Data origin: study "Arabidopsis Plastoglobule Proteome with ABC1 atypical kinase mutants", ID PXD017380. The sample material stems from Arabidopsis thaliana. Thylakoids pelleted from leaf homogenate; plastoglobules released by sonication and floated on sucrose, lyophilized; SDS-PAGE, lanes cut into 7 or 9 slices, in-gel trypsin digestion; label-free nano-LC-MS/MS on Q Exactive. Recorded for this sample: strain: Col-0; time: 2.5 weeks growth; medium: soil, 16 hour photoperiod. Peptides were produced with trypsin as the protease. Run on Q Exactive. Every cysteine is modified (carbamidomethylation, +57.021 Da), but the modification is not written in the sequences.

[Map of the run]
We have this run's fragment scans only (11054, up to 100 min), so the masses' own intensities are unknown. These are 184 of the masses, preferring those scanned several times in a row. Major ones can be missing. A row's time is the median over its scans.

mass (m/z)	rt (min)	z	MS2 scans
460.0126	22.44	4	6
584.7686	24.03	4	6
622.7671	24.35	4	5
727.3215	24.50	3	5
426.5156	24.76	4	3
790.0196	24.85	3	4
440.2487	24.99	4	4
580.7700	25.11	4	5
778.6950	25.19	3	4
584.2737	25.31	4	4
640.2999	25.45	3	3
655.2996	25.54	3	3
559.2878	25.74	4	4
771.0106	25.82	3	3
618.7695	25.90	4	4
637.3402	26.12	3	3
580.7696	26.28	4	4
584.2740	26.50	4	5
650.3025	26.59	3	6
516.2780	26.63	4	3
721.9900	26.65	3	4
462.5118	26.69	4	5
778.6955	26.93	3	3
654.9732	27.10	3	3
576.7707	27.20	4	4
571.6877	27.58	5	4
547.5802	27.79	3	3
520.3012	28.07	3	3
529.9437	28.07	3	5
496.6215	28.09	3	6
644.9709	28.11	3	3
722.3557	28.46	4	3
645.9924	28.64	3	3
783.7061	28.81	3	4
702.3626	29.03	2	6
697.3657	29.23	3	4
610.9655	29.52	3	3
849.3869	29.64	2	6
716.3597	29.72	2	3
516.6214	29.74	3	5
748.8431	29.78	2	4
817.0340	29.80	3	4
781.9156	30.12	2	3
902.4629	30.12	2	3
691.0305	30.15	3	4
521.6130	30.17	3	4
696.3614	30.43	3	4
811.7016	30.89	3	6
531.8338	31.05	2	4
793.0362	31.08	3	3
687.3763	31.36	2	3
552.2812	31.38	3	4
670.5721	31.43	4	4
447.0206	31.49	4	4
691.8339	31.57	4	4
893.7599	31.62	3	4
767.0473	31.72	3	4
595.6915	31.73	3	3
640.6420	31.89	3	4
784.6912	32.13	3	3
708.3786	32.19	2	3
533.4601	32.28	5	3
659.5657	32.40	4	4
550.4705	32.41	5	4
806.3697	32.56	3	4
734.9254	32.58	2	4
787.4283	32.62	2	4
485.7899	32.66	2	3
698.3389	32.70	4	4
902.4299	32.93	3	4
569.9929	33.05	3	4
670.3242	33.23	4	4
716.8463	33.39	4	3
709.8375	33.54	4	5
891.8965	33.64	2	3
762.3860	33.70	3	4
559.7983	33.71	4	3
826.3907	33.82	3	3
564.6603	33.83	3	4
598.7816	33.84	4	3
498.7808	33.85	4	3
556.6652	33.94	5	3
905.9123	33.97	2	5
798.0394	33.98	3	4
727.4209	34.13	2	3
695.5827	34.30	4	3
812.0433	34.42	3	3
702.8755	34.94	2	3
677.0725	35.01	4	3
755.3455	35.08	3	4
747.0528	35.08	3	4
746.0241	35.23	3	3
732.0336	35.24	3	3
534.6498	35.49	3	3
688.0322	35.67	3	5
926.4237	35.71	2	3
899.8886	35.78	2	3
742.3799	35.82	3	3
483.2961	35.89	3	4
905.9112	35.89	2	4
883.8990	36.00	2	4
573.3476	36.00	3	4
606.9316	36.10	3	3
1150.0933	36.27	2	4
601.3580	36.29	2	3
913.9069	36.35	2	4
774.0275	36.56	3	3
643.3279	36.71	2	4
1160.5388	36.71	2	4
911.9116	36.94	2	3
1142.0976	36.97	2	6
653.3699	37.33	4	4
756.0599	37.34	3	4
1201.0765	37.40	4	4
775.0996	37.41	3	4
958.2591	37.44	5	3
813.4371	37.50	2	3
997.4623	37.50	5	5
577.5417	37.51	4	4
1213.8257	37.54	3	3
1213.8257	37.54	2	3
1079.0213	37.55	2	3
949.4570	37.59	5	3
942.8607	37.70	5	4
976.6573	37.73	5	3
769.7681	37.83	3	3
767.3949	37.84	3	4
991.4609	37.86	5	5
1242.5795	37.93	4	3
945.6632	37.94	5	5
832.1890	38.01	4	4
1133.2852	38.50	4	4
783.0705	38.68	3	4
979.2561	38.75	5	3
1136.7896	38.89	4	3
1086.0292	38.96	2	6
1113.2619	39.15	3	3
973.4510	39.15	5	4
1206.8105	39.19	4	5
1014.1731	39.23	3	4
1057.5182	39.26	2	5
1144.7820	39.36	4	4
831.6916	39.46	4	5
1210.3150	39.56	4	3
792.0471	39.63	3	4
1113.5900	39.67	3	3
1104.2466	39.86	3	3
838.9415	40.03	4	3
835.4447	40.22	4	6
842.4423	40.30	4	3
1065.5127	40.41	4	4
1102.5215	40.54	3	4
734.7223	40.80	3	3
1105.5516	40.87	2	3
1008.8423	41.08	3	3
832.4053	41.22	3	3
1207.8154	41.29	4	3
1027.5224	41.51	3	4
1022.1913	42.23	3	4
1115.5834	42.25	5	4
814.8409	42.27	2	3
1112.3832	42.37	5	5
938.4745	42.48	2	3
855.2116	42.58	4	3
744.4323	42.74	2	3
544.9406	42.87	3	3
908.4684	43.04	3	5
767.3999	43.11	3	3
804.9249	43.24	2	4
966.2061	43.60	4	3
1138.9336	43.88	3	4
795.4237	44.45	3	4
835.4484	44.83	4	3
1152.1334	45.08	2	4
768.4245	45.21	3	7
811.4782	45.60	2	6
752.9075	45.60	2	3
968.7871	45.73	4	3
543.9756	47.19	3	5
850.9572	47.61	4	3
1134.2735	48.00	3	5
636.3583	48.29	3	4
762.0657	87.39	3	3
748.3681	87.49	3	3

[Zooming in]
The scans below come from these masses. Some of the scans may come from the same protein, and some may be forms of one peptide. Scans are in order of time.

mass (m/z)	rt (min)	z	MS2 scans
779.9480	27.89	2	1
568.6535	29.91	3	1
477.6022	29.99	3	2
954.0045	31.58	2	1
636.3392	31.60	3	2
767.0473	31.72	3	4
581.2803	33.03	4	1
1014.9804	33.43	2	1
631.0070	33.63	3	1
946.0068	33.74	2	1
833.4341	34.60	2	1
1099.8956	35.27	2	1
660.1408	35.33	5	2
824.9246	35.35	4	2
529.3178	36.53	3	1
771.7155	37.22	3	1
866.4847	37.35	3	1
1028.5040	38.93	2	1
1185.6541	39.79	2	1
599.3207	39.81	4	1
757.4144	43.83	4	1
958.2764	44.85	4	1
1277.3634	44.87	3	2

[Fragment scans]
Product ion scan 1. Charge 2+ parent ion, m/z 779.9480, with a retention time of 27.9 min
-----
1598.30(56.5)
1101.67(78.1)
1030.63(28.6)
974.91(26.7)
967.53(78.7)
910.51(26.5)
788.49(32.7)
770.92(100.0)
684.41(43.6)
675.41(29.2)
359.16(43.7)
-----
Top hit: GTEAVANKLAELSKK
ID confidence: fairly high
Not ruled out: n/a
Source protein: Phosphoglycerate kinase 2, chloroplastic (At1g56190, P50318)
Peak labels: {"675.41": "y6", "788.49": "y7 +L", "1030.63": "y9 +NK", "1101.67": "y10 +A"}

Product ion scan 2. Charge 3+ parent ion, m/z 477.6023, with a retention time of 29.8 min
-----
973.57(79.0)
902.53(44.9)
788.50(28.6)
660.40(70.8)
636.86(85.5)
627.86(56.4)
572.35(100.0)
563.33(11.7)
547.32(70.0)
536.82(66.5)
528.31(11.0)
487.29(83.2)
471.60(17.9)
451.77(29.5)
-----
Compared with scan 1, this peptide measures about 128.10 Da lighter. Shifted by that mass: scan 1's y6 to 547.32 (y5 here), y7 to 660.40 (y6 here), y9 to 902.53 (y8 here), y10 to 973.57 (y9 here).
Top hit: GTEAVANKLAELSK
ID confidence: high
Not ruled out: n/a
Source protein: Phosphoglycerate kinase 2, chloroplastic (At1g56190, P50318)
Peak labels: {"547.32": "y5", "660.40": "y6 +L", "788.50": "y7 +K", "902.53": "y8 +N", "451.77": "y8^2+", "973.57": "y9 +A", "487.29": "y9^2+", "536.82": "y10^2+ +V", "572.35": "y11^2+ +A", "636.86": "y12^2+ +E", "528.31": "y10-NH3^2+", "563.33": "y11-H2O^2+", "627.86": "y12-H2O^2+", "471.60": "precursor-H2O^3+"}

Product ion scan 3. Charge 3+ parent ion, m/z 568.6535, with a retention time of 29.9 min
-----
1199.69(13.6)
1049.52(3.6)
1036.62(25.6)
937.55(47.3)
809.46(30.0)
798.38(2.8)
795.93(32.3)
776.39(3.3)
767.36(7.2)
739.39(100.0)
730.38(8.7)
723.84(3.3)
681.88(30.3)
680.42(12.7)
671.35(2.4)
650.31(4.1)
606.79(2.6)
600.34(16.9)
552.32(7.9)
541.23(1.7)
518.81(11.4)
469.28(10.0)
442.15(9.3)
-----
Top hit: LIDYYVKEKYTLR
ID confidence: high
Not ruled out: n/a
Source protein: Sedoheptulose-1,7-bisphosphatase, chloroplastic (At3g55800, P46283)
Peak labels: {"552.32": "y4", "680.42": "y5 +K", "809.46": "y6 +E", "937.55": "y7 +K", "469.28": "y7^2+", "1036.62": "y8 +V", "518.81": "y8^2+", "1199.69": "y9 +Y", "600.34": "y9^2+", "681.88": "y10^2+ +Y", "739.39": "y11^2+ +D", "795.93": "y12^2+ +I", "730.38": "y11-H2O^2+", "650.31": "b5-H2O", "541.23": "internal DYYV"}

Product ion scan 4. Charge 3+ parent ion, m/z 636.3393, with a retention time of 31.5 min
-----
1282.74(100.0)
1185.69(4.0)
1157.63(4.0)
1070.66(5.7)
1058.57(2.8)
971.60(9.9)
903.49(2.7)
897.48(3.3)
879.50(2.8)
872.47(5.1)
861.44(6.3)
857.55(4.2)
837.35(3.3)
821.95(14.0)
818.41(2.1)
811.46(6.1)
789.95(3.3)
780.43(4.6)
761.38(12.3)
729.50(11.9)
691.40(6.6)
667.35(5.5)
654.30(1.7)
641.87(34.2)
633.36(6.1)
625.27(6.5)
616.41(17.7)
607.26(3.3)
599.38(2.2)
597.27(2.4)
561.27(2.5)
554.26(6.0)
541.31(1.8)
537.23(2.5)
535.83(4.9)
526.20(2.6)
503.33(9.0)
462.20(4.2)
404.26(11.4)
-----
Top hit: YTGGM(+15.99)VPDVNQIIVKEK
ID confidence: high
Not ruled out: n/a
Source protein: Sedoheptulose-1,7-bisphosphatase, chloroplastic (At3g55800, P46283)
Peak labels: {"404.26": "y3 +KEK", "503.33": "y4 +V", "616.41": "y5 +I", "729.50": "y6 +I", "857.55": "y7 +Q", "971.60": "y8 +N", "1070.66": "y9 +V", "535.83": "y9^2+", "1185.69": "y10 +D", "1282.74": "y11 +P", "641.87": "y11^2+", "691.40": "y12^2+ +V", "821.95": "y15^2+ +GGM(+15.99)", "872.47": "y16^2+ +T", "526.20": "b5", "625.27": "b6 +V", "837.35": "b8 +PD", "599.38": "y5-NH3", "633.36": "y11-NH3^2+", "789.95": "y15-CH4SO^2+", "561.27": "b6-CH4SO", "607.26": "b6-H2O", "554.26": "internal PDVNQ", "667.35": "internal PDVNQI"}

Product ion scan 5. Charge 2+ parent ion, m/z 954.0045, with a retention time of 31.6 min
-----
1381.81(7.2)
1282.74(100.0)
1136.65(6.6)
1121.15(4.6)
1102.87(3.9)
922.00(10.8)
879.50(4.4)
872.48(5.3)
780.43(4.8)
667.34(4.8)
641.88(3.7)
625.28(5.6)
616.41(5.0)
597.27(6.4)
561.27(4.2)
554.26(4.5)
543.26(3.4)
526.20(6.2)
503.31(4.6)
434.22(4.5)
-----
The same neutral mass as scan 4, at another charge and at about the same time. The peaks in common include scan 4's b5, b6, y5, y11, y11^2+ and y16^2+.
Top hit: YTGGM(+15.99)VPDVNQIIVKEK
ID confidence: fairly high
Not ruled out: n/a
Source protein: Sedoheptulose-1,7-bisphosphatase, chloroplastic (At3g55800, P46283)
Peak labels: {"616.41": "y5", "1282.74": "y11", "641.88": "y11^2+", "1381.81": "y12 +V", "872.48": "y16^2+", "526.20": "b5", "625.28": "b6 +V", "561.27": "b6-CH4SO", "597.27": "a6", "554.26": "internal PDVNQ"}

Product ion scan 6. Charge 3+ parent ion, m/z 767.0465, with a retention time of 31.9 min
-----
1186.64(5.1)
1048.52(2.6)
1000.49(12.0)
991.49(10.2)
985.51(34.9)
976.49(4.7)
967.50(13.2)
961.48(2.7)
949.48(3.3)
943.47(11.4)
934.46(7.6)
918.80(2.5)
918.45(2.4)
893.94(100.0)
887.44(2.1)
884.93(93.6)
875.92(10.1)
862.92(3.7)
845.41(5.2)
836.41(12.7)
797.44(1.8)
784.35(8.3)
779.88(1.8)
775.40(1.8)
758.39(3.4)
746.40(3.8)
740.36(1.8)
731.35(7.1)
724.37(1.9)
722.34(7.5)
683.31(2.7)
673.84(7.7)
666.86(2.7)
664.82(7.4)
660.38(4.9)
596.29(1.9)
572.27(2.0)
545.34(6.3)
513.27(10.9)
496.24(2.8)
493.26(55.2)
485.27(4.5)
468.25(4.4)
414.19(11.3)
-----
Top hit: ADLNVPLDDNQN(+0.98)ITDDTRIR
ID confidence: low
Not ruled out: ADLNVPLDDN(+0.98)QNITDDTRIR - very low; ADLNVPLDDNQ(+0.98)NITDDTRIR - very low
The peaks do not settle the modification site.
Source protein: Phosphoglycerate kinase 2, chloroplastic (At1g56190, P50318)
Peak labels for the leading candidate: {"660.38": "y5", "775.40": "y6 +D", "673.84": "y11^2+", "731.35": "y12^2+ +D", "845.41": "y14^2+ +LD", "893.94": "y15^2+ +P", "943.47": "y16^2+ +V", "1000.49": "y17^2+ +N", "513.27": "b5", "758.39": "y6-NH3", "664.82": "y11-H2O^2+", "722.34": "y12-H2O^2+", "836.41": "y14-H2O^2+", "884.93": "y15-H2O^2+", "934.46": "y16-H2O^2+", "991.49": "y17-H2O^2+", "1048.52": "y18-NH3^2+", "496.24": "b5-NH3", "485.27": "a5", "683.31": "internal PLDDNQ"}

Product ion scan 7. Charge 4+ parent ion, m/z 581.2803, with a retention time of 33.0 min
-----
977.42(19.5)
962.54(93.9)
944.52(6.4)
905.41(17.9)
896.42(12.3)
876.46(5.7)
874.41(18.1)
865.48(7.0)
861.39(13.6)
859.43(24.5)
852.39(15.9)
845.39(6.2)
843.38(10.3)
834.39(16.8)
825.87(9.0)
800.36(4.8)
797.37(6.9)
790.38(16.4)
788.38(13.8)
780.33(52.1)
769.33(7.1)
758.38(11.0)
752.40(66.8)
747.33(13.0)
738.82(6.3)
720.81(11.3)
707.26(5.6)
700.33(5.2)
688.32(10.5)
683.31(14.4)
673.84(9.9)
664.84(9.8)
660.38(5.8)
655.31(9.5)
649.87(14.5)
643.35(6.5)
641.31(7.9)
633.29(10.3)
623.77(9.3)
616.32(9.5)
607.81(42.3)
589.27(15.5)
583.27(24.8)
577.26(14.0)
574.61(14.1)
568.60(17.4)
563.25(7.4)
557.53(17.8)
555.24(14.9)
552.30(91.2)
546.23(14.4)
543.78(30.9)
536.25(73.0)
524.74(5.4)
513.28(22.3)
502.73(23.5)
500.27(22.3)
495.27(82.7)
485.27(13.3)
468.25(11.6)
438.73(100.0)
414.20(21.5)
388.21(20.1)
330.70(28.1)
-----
Top hit: ADLNVPLDDNQNITDDTRIR with an aluminium ion in place of three protons (+23.958 Da); the site is not settled
ID confidence: fairly high
Not ruled out: n/a
Source protein: Phosphoglycerate kinase 2, chloroplastic (At1g56190, P50318)
Peak labels: {"660.38": "y5", "330.70": "y5^2+", "388.21": "y6^2+ +D", "876.46": "y7 +T", "438.73": "y7^2+", "495.27": "y8^2+ +I", "552.30": "y9^2+ +N", "616.32": "y10^2+ +Q", "800.36": "y13^2+ +D(+23.96)DN", "905.41": "y15^2+ +PL", "414.20": "b4", "513.28": "b5 +V", "977.42": "b9", "643.35": "y5-NH3", "758.38": "y6-NH3", "859.43": "y7-NH3", "543.78": "y9-NH3^2+", "607.81": "y10-NH3^2+", "664.84": "y11-NH3^2+", "896.42": "y15-H2O^2+", "707.26": "internal PLD(+23.96)DNQ"}

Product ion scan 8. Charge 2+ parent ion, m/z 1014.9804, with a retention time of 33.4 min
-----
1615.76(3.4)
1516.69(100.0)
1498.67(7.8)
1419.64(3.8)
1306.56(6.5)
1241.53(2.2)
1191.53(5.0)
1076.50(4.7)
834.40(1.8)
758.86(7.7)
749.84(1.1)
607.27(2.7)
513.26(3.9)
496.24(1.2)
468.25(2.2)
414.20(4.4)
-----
Top hit: ADLNVPLDDNQNITDDTR
ID confidence: fairly high
Not ruled out: n/a
Source protein: Phosphoglycerate kinase 2, chloroplastic (At1g56190, P50318)
Peak labels: {"607.27": "y5", "834.40": "y7 +NI", "1076.50": "y9 +NQ", "1191.53": "y10 +D", "1306.56": "y11 +D", "1419.64": "y12 +L", "1516.69": "y13 +P", "758.86": "y13^2+", "1615.76": "y14 +V", "414.20": "b4", "513.26": "b5 +V", "1498.67": "y13-H2O", "749.84": "y13-H2O^2+", "496.24": "b5-NH3"}

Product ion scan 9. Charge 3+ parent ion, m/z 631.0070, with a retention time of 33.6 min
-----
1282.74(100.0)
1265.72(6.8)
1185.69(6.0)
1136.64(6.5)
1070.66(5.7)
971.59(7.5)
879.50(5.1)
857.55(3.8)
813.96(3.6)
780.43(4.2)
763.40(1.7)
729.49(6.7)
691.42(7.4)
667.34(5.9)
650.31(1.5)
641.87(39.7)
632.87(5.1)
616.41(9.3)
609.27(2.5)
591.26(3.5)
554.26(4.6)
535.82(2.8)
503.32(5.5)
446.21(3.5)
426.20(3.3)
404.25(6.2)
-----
Against scan 5, the neutral mass is about 16.00 Da lighter. The peaks in common include that scan's y5, y11 and y11^2+. Moved by the same mass: that scan's b6 to 609.27.
Top hit: YTGGMVPDVNQIIVKEK
ID confidence: high
Not ruled out: n/a
Source protein: Sedoheptulose-1,7-bisphosphatase, chloroplastic (At3g55800, P46283)
Peak labels: {"404.25": "y3 +KEK", "503.32": "y4 +V", "616.41": "y5 +I", "729.49": "y6 +I", "857.55": "y7 +Q", "971.59": "y8 +N", "1070.66": "y9 +V", "1185.69": "y10 +D", "1282.74": "y11 +P", "641.87": "y11^2+", "691.42": "y12^2+ +V", "813.96": "y15^2+ +GGM", "609.27": "b6", "1265.72": "y11-NH3", "632.87": "y11-H2O^2+", "591.26": "b6-H2O", "426.20": "internal PDVN", "554.26": "internal PDVNQ", "667.34": "internal PDVNQI"}

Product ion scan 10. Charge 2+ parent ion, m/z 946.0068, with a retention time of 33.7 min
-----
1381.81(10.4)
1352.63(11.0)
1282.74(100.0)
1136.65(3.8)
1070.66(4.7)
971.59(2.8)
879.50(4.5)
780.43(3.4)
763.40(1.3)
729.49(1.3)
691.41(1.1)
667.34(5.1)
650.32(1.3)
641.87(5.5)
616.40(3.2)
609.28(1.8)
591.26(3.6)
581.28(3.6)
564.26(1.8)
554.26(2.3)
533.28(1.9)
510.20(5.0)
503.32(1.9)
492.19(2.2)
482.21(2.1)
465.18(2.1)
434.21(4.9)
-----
The same neutral mass as scan 9, in a different charge state and at about the same time. The peaks in common include that scan's y4, y5, y6, y8, y9, y11, y11^2+ and y12^2+.
Top hit: YTGGMVPDVNQIIVKEK
ID confidence: fairly high
Not ruled out: n/a
Source protein: Sedoheptulose-1,7-bisphosphatase, chloroplastic (At3g55800, P46283)
Peak labels: {"503.32": "y4", "616.40": "y5 +I", "729.49": "y6 +I", "971.59": "y8 +NQ", "1070.66": "y9 +V", "1282.74": "y11 +PD", "641.87": "y11^2+", "1381.81": "y12 +V", "691.41": "y12^2+", "510.20": "b5", "609.28": "b6 +V", "492.19": "b5-H2O", "591.26": "b6-H2O", "482.21": "a5", "581.28": "a6", "554.26": "internal PDVNQ", "667.34": "internal PDVNQI"}

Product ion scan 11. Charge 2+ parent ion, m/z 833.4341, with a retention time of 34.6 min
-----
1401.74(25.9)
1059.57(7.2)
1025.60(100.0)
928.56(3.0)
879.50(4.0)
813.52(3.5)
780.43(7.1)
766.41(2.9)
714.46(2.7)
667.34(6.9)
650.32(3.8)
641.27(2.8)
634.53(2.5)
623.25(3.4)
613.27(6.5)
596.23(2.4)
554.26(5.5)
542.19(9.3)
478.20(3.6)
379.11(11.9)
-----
Top hit: YTGGM(+31.99)VPDVNQIIVK
ID confidence: low
Not ruled out: n/a
Source protein: Sedoheptulose-1,7-bisphosphatase, chloroplastic (At3g55800, P46283), if the peptide is right
Peak labels: {"714.46": "y6", "813.52": "y7 +V", "928.56": "y8 +D", "1025.60": "y9 +P", "1401.74": "y13", "542.19": "b5", "641.27": "b6 +V", "623.25": "b6-H2O", "613.27": "a6", "554.26": "internal PDVNQ", "667.34": "internal PDVNQI"}

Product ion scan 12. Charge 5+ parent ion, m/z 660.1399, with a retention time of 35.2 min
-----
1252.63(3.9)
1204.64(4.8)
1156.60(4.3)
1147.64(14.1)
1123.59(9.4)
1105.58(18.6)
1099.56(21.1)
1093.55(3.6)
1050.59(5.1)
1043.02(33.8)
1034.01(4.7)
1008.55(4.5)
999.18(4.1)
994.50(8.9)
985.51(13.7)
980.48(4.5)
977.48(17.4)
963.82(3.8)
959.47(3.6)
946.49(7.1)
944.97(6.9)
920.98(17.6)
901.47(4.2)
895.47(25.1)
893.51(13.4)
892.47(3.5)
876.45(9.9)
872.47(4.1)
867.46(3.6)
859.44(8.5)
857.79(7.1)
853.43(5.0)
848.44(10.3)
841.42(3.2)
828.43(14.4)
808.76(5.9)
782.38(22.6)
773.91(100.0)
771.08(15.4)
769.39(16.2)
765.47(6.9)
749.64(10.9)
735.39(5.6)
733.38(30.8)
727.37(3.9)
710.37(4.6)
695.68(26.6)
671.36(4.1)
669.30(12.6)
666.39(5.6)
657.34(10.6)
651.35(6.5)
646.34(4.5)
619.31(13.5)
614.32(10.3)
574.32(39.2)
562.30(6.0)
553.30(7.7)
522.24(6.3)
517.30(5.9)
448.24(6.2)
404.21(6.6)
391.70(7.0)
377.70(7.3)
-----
Top hit: GFPGTHEFLLLDEGKWQHVKETTEIAEGK
ID confidence: high
Not ruled out: n/a
Source protein: Sedoheptulose-1,7-bisphosphatase, chloroplastic (At3g55800, P46283)
Peak labels: {"404.21": "y4", "517.30": "y5 +I", "646.34": "y6 +E", "848.44": "y8 +TT", "977.48": "y9 +E", "1105.58": "y10 +K", "553.30": "y10^2+", "1204.64": "y11 +V", "671.36": "y12^2+ +H", "735.39": "y13^2+ +Q", "828.43": "y14^2+ +W", "892.47": "y15^2+ +K", "920.98": "y16^2+ +G", "614.32": "y16^3+", "985.51": "y17^2+ +E", "657.34": "y17^3+", "1043.02": "y18^2+ +D", "695.68": "y18^3+", "733.38": "y19^3+ +L", "771.08": "y20^3+ +L", "808.76": "y21^3+ +L", "857.79": "y22^3+ +F", "946.49": "y24^3+ +HE", "999.18": "y26^3+ +GT", "1099.56": "b10", "959.47": "y9-H2O", "1034.01": "y18-H2O^2+", "669.30": "internal PGTHEF"}

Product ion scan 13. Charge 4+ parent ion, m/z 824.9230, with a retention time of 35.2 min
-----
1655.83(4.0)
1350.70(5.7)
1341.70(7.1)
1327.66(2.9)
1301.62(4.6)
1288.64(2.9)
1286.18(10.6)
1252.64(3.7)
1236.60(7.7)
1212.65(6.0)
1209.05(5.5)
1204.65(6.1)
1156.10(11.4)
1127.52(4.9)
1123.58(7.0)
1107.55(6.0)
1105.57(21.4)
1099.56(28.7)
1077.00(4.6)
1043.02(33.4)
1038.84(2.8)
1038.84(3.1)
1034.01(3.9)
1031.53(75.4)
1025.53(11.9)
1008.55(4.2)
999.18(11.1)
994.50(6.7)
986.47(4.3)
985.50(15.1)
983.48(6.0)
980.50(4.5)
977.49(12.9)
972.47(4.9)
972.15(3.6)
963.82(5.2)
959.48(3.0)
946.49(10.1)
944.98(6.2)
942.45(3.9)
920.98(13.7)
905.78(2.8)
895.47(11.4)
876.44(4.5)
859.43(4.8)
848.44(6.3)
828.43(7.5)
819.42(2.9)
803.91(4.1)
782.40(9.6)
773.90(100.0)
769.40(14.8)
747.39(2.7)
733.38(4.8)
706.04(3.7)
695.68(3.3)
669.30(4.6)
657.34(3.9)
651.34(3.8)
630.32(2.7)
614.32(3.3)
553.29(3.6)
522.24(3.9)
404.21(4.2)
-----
The same neutral mass as scan 12, in a different charge state and at about the same time. Recurring here: that scan's y16^3+, y17^2+, y17^3+, y18^2+, y18^3+, y19^3+, y24^3+ and y26^3+.
Top hit: GFPGTHEFLLLDEGKWQHVKETTEIAEGK
ID confidence: high
Not ruled out: n/a
Source protein: Sedoheptulose-1,7-bisphosphatase, chloroplastic (At3g55800, P46283)
Peak labels: {"404.21": "y4", "747.39": "y7 +TEI", "848.44": "y8 +T", "977.49": "y9 +E", "1105.57": "y10 +K", "553.29": "y10^2+", "1204.65": "y11 +V", "1341.70": "y12 +H", "1655.83": "y14 +WQ", "828.43": "y14^2+", "920.98": "y16^2+ +GK", "614.32": "y16^3+", "985.50": "y17^2+ +E", "657.34": "y17^3+", "1043.02": "y18^2+ +D", "695.68": "y18^3+", "733.38": "y19^3+ +L", "1156.10": "y20^2+ +L", "1286.18": "y22^2+ +FL", "1350.70": "y23^2+ +E", "946.49": "y24^3+ +H", "999.18": "y26^3+ +GT", "1031.53": "y27^3+ +P", "773.90": "y27^4+", "986.47": "b9", "1099.56": "b10 +L", "1212.65": "b11 +L", "1327.66": "b12 +D", "959.48": "y9-H2O", "819.42": "y14-H2O^2+", "1034.01": "y18-H2O^2+", "522.24": "internal PGTHE", "669.30": "internal PGTHEF"}

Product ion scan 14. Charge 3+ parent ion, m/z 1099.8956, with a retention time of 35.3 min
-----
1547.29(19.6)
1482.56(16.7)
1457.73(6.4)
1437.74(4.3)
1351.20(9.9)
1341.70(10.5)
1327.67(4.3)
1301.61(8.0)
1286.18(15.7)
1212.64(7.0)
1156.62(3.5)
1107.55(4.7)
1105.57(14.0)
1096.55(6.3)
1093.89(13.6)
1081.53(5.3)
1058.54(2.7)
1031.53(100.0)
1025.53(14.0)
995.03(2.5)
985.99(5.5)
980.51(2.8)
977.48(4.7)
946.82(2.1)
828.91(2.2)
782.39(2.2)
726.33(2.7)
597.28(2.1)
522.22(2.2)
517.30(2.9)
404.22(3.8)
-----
Top hit: GFPGTHEFLLLDEGKWQHVKETTEIAEGK via the M+1 peak
ID confidence: low
Not ruled out: GFPGTHEFLLLDEGKWQ(+0.98)HVKETTEIAEGK - low
The 1 Da shift has two readings: isotope or deamidation.
Source protein: Sedoheptulose-1,7-bisphosphatase, chloroplastic (At3g55800, P46283)
Peak labels for the leading candidate: {"404.22": "y4", "517.30": "y5 +I", "977.48": "y9", "1105.57": "y10 +K", "1341.70": "y12 +HV", "1286.18": "y22^2+", "1031.53": "y27^3+", "597.28": "b6", "726.33": "b7 +E", "1212.64": "b11", "1327.67": "b12 +D", "1096.55": "b19^2+", "1547.29": "b27^2+", "1081.53": "b10-H2O", "1093.89": "precursor-NH3^3+"}

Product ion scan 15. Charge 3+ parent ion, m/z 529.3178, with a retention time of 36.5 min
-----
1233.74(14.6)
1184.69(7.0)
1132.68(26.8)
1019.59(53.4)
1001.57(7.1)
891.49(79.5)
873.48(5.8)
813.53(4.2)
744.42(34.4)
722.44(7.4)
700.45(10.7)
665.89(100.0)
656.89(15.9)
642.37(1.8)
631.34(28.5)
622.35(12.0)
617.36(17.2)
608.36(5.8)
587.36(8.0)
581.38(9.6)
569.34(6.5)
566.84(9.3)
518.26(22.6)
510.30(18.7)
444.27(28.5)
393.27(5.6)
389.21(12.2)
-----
Top hit: AAIPTIKFLIENGAK
ID confidence: high
Not ruled out: n/a
Source protein: Phosphoglycerate kinase 2, chloroplastic (At1g56190, P50318)
Peak labels: {"389.21": "y4", "518.26": "y5 +E", "631.34": "y6 +I", "744.42": "y7 +L", "891.49": "y8 +F", "1019.59": "y9 +K", "510.30": "y9^2+", "1132.68": "y10 +I", "566.84": "y10^2+", "1233.74": "y11 +T", "617.36": "y11^2+", "665.89": "y12^2+ +P", "444.27": "y12^3+", "722.44": "y13^2+ +I", "873.48": "y8-H2O", "1001.57": "y9-H2O", "608.36": "y11-H2O^2+", "656.89": "y12-H2O^2+", "587.36": "internal PTIKF", "700.45": "internal PTIKFL"}

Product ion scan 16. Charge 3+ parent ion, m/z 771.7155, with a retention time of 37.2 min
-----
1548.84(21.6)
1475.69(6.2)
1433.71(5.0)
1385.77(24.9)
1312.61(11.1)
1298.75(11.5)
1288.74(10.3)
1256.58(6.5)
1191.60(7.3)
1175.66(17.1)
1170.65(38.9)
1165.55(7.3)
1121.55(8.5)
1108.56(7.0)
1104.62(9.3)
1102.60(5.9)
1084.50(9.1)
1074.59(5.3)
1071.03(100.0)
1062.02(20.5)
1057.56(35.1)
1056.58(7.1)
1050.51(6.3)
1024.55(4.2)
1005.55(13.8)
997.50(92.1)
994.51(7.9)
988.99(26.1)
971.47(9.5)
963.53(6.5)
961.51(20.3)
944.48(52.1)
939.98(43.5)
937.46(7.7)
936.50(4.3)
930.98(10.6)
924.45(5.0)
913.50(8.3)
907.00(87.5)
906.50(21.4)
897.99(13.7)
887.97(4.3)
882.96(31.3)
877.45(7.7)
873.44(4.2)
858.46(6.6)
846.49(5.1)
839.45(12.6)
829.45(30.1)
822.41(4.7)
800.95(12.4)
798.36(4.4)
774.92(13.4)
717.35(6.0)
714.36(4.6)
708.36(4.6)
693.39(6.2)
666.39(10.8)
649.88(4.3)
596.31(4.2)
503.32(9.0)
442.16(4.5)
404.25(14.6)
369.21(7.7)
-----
Top hit: ATFDNSEYSKLIDYYVKEK
ID confidence: high
Not ruled out: n/a
Source protein: Sedoheptulose-1,7-bisphosphatase, chloroplastic (At3g55800, P46283)
Peak labels: {"404.25": "y3 +KEK", "503.32": "y4 +V", "666.39": "y5 +Y", "829.45": "y6 +Y", "944.48": "y7 +D", "1057.56": "y8 +I", "1170.65": "y9 +L", "1298.75": "y10 +K", "649.88": "y10^2+", "1385.77": "y11 +S", "693.39": "y11^2+", "1548.84": "y12 +Y", "774.92": "y12^2+", "839.45": "y13^2+ +E", "882.96": "y14^2+ +S", "939.98": "y15^2+ +N", "997.50": "y16^2+ +D", "1071.03": "y17^2+ +F", "714.36": "y17^3+", "1121.55": "y18^2+ +T", "1256.58": "b11", "930.98": "y15-H2O^2+", "988.99": "y16-NH3^2+", "1062.02": "y17-H2O^2+", "442.16": "internal DYY"}

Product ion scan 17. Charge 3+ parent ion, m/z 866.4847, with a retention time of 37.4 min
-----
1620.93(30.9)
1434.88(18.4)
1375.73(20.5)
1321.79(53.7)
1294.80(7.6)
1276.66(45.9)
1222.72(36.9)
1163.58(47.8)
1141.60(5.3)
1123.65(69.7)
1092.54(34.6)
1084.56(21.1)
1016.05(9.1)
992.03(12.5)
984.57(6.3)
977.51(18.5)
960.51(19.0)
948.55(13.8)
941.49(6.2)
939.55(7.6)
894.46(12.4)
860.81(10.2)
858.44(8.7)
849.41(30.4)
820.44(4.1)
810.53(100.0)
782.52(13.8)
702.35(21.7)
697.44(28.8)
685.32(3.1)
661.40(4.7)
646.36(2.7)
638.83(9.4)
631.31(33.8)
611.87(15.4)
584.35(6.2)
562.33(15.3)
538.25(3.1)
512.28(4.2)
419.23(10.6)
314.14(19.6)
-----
Top hit: ARGVSLLLPTDVVIADKFAPDANSK
ID confidence: high
Not ruled out: n/a
Source protein: Phosphoglycerate kinase 2, chloroplastic (At1g56190, P50318)
Peak labels: {"419.23": "y4", "631.31": "y6 +PD", "702.35": "y7 +A", "849.41": "y8 +F", "977.51": "y9 +K", "1092.54": "y10 +D", "1163.58": "y11 +A", "1276.66": "y12 +I", "638.83": "y12^2+", "1375.73": "y13 +V", "894.46": "y17^2+", "584.35": "b6", "697.44": "b7 +L", "810.53": "b8 +L", "1123.65": "b11 +PTD", "562.33": "b11^2+", "1222.72": "b12 +V", "611.87": "b12^2+", "1321.79": "b13 +V", "661.40": "b13^2+", "1434.88": "b14 +I", "1620.93": "b16 +AD", "948.55": "b18^2+ +KF", "685.32": "y7-NH3", "939.55": "b18-H2O^2+", "860.81": "precursor-NH3^3+", "512.28": "internal PTDVV"}

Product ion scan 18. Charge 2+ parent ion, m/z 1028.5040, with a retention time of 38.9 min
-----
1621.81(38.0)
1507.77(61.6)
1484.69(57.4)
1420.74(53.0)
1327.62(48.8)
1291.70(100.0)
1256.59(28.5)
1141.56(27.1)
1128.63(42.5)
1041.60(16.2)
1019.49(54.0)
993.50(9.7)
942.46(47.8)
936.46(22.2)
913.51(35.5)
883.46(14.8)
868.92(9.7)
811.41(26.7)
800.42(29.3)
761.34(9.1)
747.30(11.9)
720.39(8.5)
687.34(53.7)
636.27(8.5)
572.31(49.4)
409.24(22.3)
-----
Relative to scan 16, the neutral mass is about 257.13 Da lighter. Recurring here: that scan's b11. Shifted by that mass: that scan's y5 to 409.24 (y3 here), y6 to 572.31 (y4 here), y7 to 687.34 (y5 here), y8 to 800.42 (y6 here), y9 to 913.51 (y7 here).
Top hit: ATFDNSEYSKLIDYYVK
ID confidence: high
Not ruled out: n/a
Source protein: Sedoheptulose-1,7-bisphosphatase, chloroplastic (At3g55800, P46283)
Peak labels: {"409.24": "y3 +YVK", "572.31": "y4 +Y", "687.34": "y5 +D", "800.42": "y6 +I", "913.51": "y7 +L", "1041.60": "y8 +K", "1128.63": "y9 +S", "1291.70": "y10 +Y", "1420.74": "y11 +E", "1507.77": "y12 +S", "1621.81": "y13 +N", "811.41": "y13^2+", "868.92": "y14^2+ +D", "942.46": "y15^2+ +F", "636.27": "b6", "1256.59": "b11", "1484.69": "b13 +ID", "747.30": "b7-H2O", "1019.49": "precursor-H2O^2+"}

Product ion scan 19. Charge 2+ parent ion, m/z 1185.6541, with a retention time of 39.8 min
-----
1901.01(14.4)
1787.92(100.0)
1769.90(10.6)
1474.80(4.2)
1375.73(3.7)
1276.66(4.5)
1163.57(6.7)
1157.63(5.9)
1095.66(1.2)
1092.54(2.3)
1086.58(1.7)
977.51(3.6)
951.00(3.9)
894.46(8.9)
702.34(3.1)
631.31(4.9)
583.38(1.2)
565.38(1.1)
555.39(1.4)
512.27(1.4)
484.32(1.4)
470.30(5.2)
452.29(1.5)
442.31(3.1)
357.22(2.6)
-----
Against scan 17, the neutral mass is about 227.14 Da lighter. The peaks in common include that scan's y6, y7, y9, y10, y11, y12, y13 and y17^2+. Moved by the same mass: scan 17's b8 to 583.38 (b6 here).
Top hit: GVSLLLPTDVVIADKFAPDANSK
ID confidence: fairly high
Not ruled out: n/a
Source protein: Phosphoglycerate kinase 2, chloroplastic (At1g56190, P50318) (or a close relative)
Peak labels: {"631.31": "y6", "702.34": "y7 +A", "977.51": "y9 +KF", "1092.54": "y10 +D", "1163.57": "y11 +A", "1276.66": "y12 +I", "1375.73": "y13 +V", "1474.80": "y14 +V", "1787.92": "y17 +PTD", "894.46": "y17^2+", "1901.01": "y18 +L", "951.00": "y18^2+", "583.38": "b6", "1769.90": "y17-H2O", "565.38": "b6-H2O", "555.39": "a6", "512.27": "internal PTDVV"}

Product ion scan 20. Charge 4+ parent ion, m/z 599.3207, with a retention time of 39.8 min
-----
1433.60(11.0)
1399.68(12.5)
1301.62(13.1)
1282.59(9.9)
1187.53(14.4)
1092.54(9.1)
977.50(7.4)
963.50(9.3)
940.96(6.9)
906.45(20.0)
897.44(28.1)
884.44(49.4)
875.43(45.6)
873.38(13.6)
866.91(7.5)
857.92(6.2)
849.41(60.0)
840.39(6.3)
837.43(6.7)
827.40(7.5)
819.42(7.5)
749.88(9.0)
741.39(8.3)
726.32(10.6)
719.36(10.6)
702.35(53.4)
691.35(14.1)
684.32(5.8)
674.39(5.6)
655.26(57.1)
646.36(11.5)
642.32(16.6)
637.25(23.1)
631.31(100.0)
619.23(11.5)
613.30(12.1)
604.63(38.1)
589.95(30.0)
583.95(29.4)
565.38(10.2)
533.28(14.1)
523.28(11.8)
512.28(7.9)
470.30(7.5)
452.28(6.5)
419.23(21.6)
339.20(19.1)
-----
Against scan 19, this peptide measures about 23.96 Da heavier. Recurring here: that scan's y6, y7 and y9. Shifted by that mass, divided by the ion's charge: that scan's y11 to 1187.53, y13 to 1399.68, y17^2+ to 906.45.
Top hit: GVSLLLPTDVVIADKFAPDANSK plus an aluminium ion in place of three protons (+23.958 Da), site not determined
ID confidence: fairly high
Not ruled out: n/a
Source protein: Phosphoglycerate kinase 2, chloroplastic (At1g56190, P50318) (or a close relative)
Peak labels: {"419.23": "y4", "631.31": "y6 +PD", "702.35": "y7 +A", "849.41": "y8 +F", "977.50": "y9 +K", "1187.53": "y11 +AD(+23.96)", "1399.68": "y13 +VI", "749.88": "y14^2+ +V", "857.92": "y16^2+ +TD", "906.45": "y17^2+ +P", "604.63": "y17^3+", "642.32": "y18^3+ +L", "470.30": "b5", "613.30": "y6-H2O", "684.32": "y7-H2O", "1282.59": "y12-H2O", "691.35": "y13-H2O^2+", "897.44": "y17-H2O^2+", "339.20": "b4-H2O", "452.28": "b5-H2O", "565.38": "b6-H2O"}

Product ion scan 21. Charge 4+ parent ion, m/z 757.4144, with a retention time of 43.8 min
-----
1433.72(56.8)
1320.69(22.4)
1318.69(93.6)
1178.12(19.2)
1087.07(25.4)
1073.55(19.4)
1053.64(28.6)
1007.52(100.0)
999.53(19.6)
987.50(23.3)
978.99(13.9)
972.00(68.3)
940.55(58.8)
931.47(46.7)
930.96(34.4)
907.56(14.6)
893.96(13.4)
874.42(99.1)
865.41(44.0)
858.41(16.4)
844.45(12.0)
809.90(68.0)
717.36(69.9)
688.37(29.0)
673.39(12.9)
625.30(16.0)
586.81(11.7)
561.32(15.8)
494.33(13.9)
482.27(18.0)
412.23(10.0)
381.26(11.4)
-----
Top hit: LLFEVAPLGLLIENAGGFSSDGHKSVLDK
ID confidence: fairly high
Not ruled out: n/a
Source protein: Sedoheptulose-1,7-bisphosphatase, chloroplastic (At3g55800, P46283)
Peak labels: {"561.32": "y5", "586.81": "y11^2+", "1433.72": "y14 +GGF", "717.36": "y14^2+", "809.90": "y16^2+ +NA", "874.42": "y17^2+ +E", "930.96": "y18^2+ +I", "987.50": "y19^2+ +L", "673.39": "b6", "940.55": "b9 +PLG", "1053.64": "b10 +L", "865.41": "y17-H2O^2+", "978.99": "y19-NH3^2+", "1318.69": "y26-NH3^2+"}

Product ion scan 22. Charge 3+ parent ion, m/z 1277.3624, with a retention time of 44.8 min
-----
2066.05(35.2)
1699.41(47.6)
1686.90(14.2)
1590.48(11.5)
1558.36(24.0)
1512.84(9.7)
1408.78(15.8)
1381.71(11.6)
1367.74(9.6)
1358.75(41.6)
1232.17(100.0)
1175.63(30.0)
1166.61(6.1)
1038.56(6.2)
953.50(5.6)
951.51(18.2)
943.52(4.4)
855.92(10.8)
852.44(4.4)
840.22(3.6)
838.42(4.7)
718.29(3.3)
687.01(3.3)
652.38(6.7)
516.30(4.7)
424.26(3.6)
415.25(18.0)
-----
Top hit: VGVAGVMSHISTGGGASLELLEGKVLPGVVALDEATPVTV
ID confidence: fairly high
Not ruled out: n/a
Source protein: Phosphoglycerate kinase 2, chloroplastic (At1g56190, P50318)
Peak labels: {"415.25": "y4", "516.30": "y5 +T", "1367.74": "y14", "838.42": "b9", "951.51": "b10 +I", "1038.56": "b11 +S", "1381.71": "b16", "855.92": "b19^2+ +SLE", "2066.05": "b22 +LLE", "1175.63": "b25^2+ +GKV", "1232.17": "b26^2+ +L", "1358.75": "b29^2+ +PGV", "1166.61": "b25-H2O^2+", "1699.41": "b36-H2O^2+"}

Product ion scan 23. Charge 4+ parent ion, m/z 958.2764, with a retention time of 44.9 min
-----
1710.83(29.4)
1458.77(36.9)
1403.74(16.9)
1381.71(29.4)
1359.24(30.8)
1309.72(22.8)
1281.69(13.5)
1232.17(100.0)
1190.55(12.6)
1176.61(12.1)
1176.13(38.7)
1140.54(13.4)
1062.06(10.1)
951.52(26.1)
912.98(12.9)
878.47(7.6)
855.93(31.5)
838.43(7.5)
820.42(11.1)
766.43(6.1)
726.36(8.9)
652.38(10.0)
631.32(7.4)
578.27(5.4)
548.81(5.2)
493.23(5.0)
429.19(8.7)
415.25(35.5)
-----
Same neutral mass as scan 22, in a different charge state and at about the same time. Recurring here: scan 22's b9, b10, b16, b19^2+, b26^2+ and y4.
Top hit: VGVAGVMSHISTGGGASLELLEGKVLPGVVALDEATPVTV
ID confidence: low
Not ruled out: n/a
Source protein: Phosphoglycerate kinase 2, chloroplastic (At1g56190, P50318), if the peptide is right
Peak labels: {"415.25": "y4", "838.43": "b9", "951.52": "b10 +I", "1381.71": "b16", "1710.83": "b19 +SLE", "855.93": "b19^2+", "1062.06": "b23^2+", "1232.17": "b26^2+ +KVL", "820.42": "b9-H2O"}

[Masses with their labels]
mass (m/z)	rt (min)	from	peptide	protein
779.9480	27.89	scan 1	GTEAVANKLAELSKK	At1g56190
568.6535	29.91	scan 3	LIDYYVKEKYTLR	At3g55800
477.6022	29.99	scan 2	GTEAVANKLAELSK	At1g56190
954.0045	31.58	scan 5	YTGGM(+15.99)VPDVNQIIVKEK	At3g55800
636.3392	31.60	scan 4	YTGGM(+15.99)VPDVNQIIVKEK	At3g55800
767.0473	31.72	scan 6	ADLNVPLDDNQN(+0.98)ITDDTRIR (site uncertain)	At1g56190
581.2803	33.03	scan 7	ADLNVPLDDNQNITDDTRIR, carrying an aluminium ion in place of three protons (+23.958 Da) at an undetermined site	At1g56190
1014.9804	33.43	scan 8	ADLNVPLDDNQNITDDTR	At1g56190
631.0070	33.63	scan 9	YTGGMVPDVNQIIVKEK	At3g55800
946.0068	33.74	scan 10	YTGGMVPDVNQIIVKEK	At3g55800
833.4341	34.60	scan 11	YTGGM(+31.99)VPDVNQIIVK (only a guess)	At3g55800, if the peptide is right
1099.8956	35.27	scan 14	GFPGTHEFLLLDEGKWQHVKETTEIAEGK via the M+1 peak (uncertain)	At3g55800
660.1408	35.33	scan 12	GFPGTHEFLLLDEGKWQHVKETTEIAEGK	At3g55800
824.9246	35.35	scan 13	GFPGTHEFLLLDEGKWQHVKETTEIAEGK	At3g55800
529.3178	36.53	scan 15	AAIPTIKFLIENGAK	At1g56190
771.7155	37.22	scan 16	ATFDNSEYSKLIDYYVKEK	At3g55800
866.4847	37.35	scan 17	ARGVSLLLPTDVVIADKFAPDANSK	At1g56190
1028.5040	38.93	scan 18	ATFDNSEYSKLIDYYVK	At3g55800
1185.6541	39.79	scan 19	GVSLLLPTDVVIADKFAPDANSK	At1g56190 (or a close relative)
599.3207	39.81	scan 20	GVSLLLPTDVVIADKFAPDANSK with an aluminium ion in place of three protons (+23.958 Da) (unlocalised)	At1g56190 (or a close relative)
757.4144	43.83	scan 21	LLFEVAPLGLLIENAGGFSSDGHKSVLDK	At3g55800
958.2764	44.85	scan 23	VGVAGVMSHISTGGGASLELLEGKVLPGVVALDEATPVTV (uncertain)	At1g56190, if the peptide is right
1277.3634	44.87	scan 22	VGVAGVMSHISTGGGASLELLEGKVLPGVVALDEATPVTV	At1g56190

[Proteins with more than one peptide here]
- Scans 1, 2, 6, 7, 8, 15, 17, 19, 20 and 22: 8 peptides of Phosphoglycerate kinase 2, chloroplastic (At1g56190, P50318). These scans cover residues 96-130, 332-356, 407-421 and 439-478 of its 478 residues. 1 of the peptides could also come from a close relative. Scan 23 may belong here too.
- Scans 3, 4, 5, 9, 10, 12, 13, 14, 16, 18 and 21: 6 peptides of Sedoheptulose-1,7-bisphosphatase, chloroplastic (At3g55800, P46283). These scans cover residues 231-259, 268-307 and 324-352 of its 393 residues. Scan 11 may belong here too.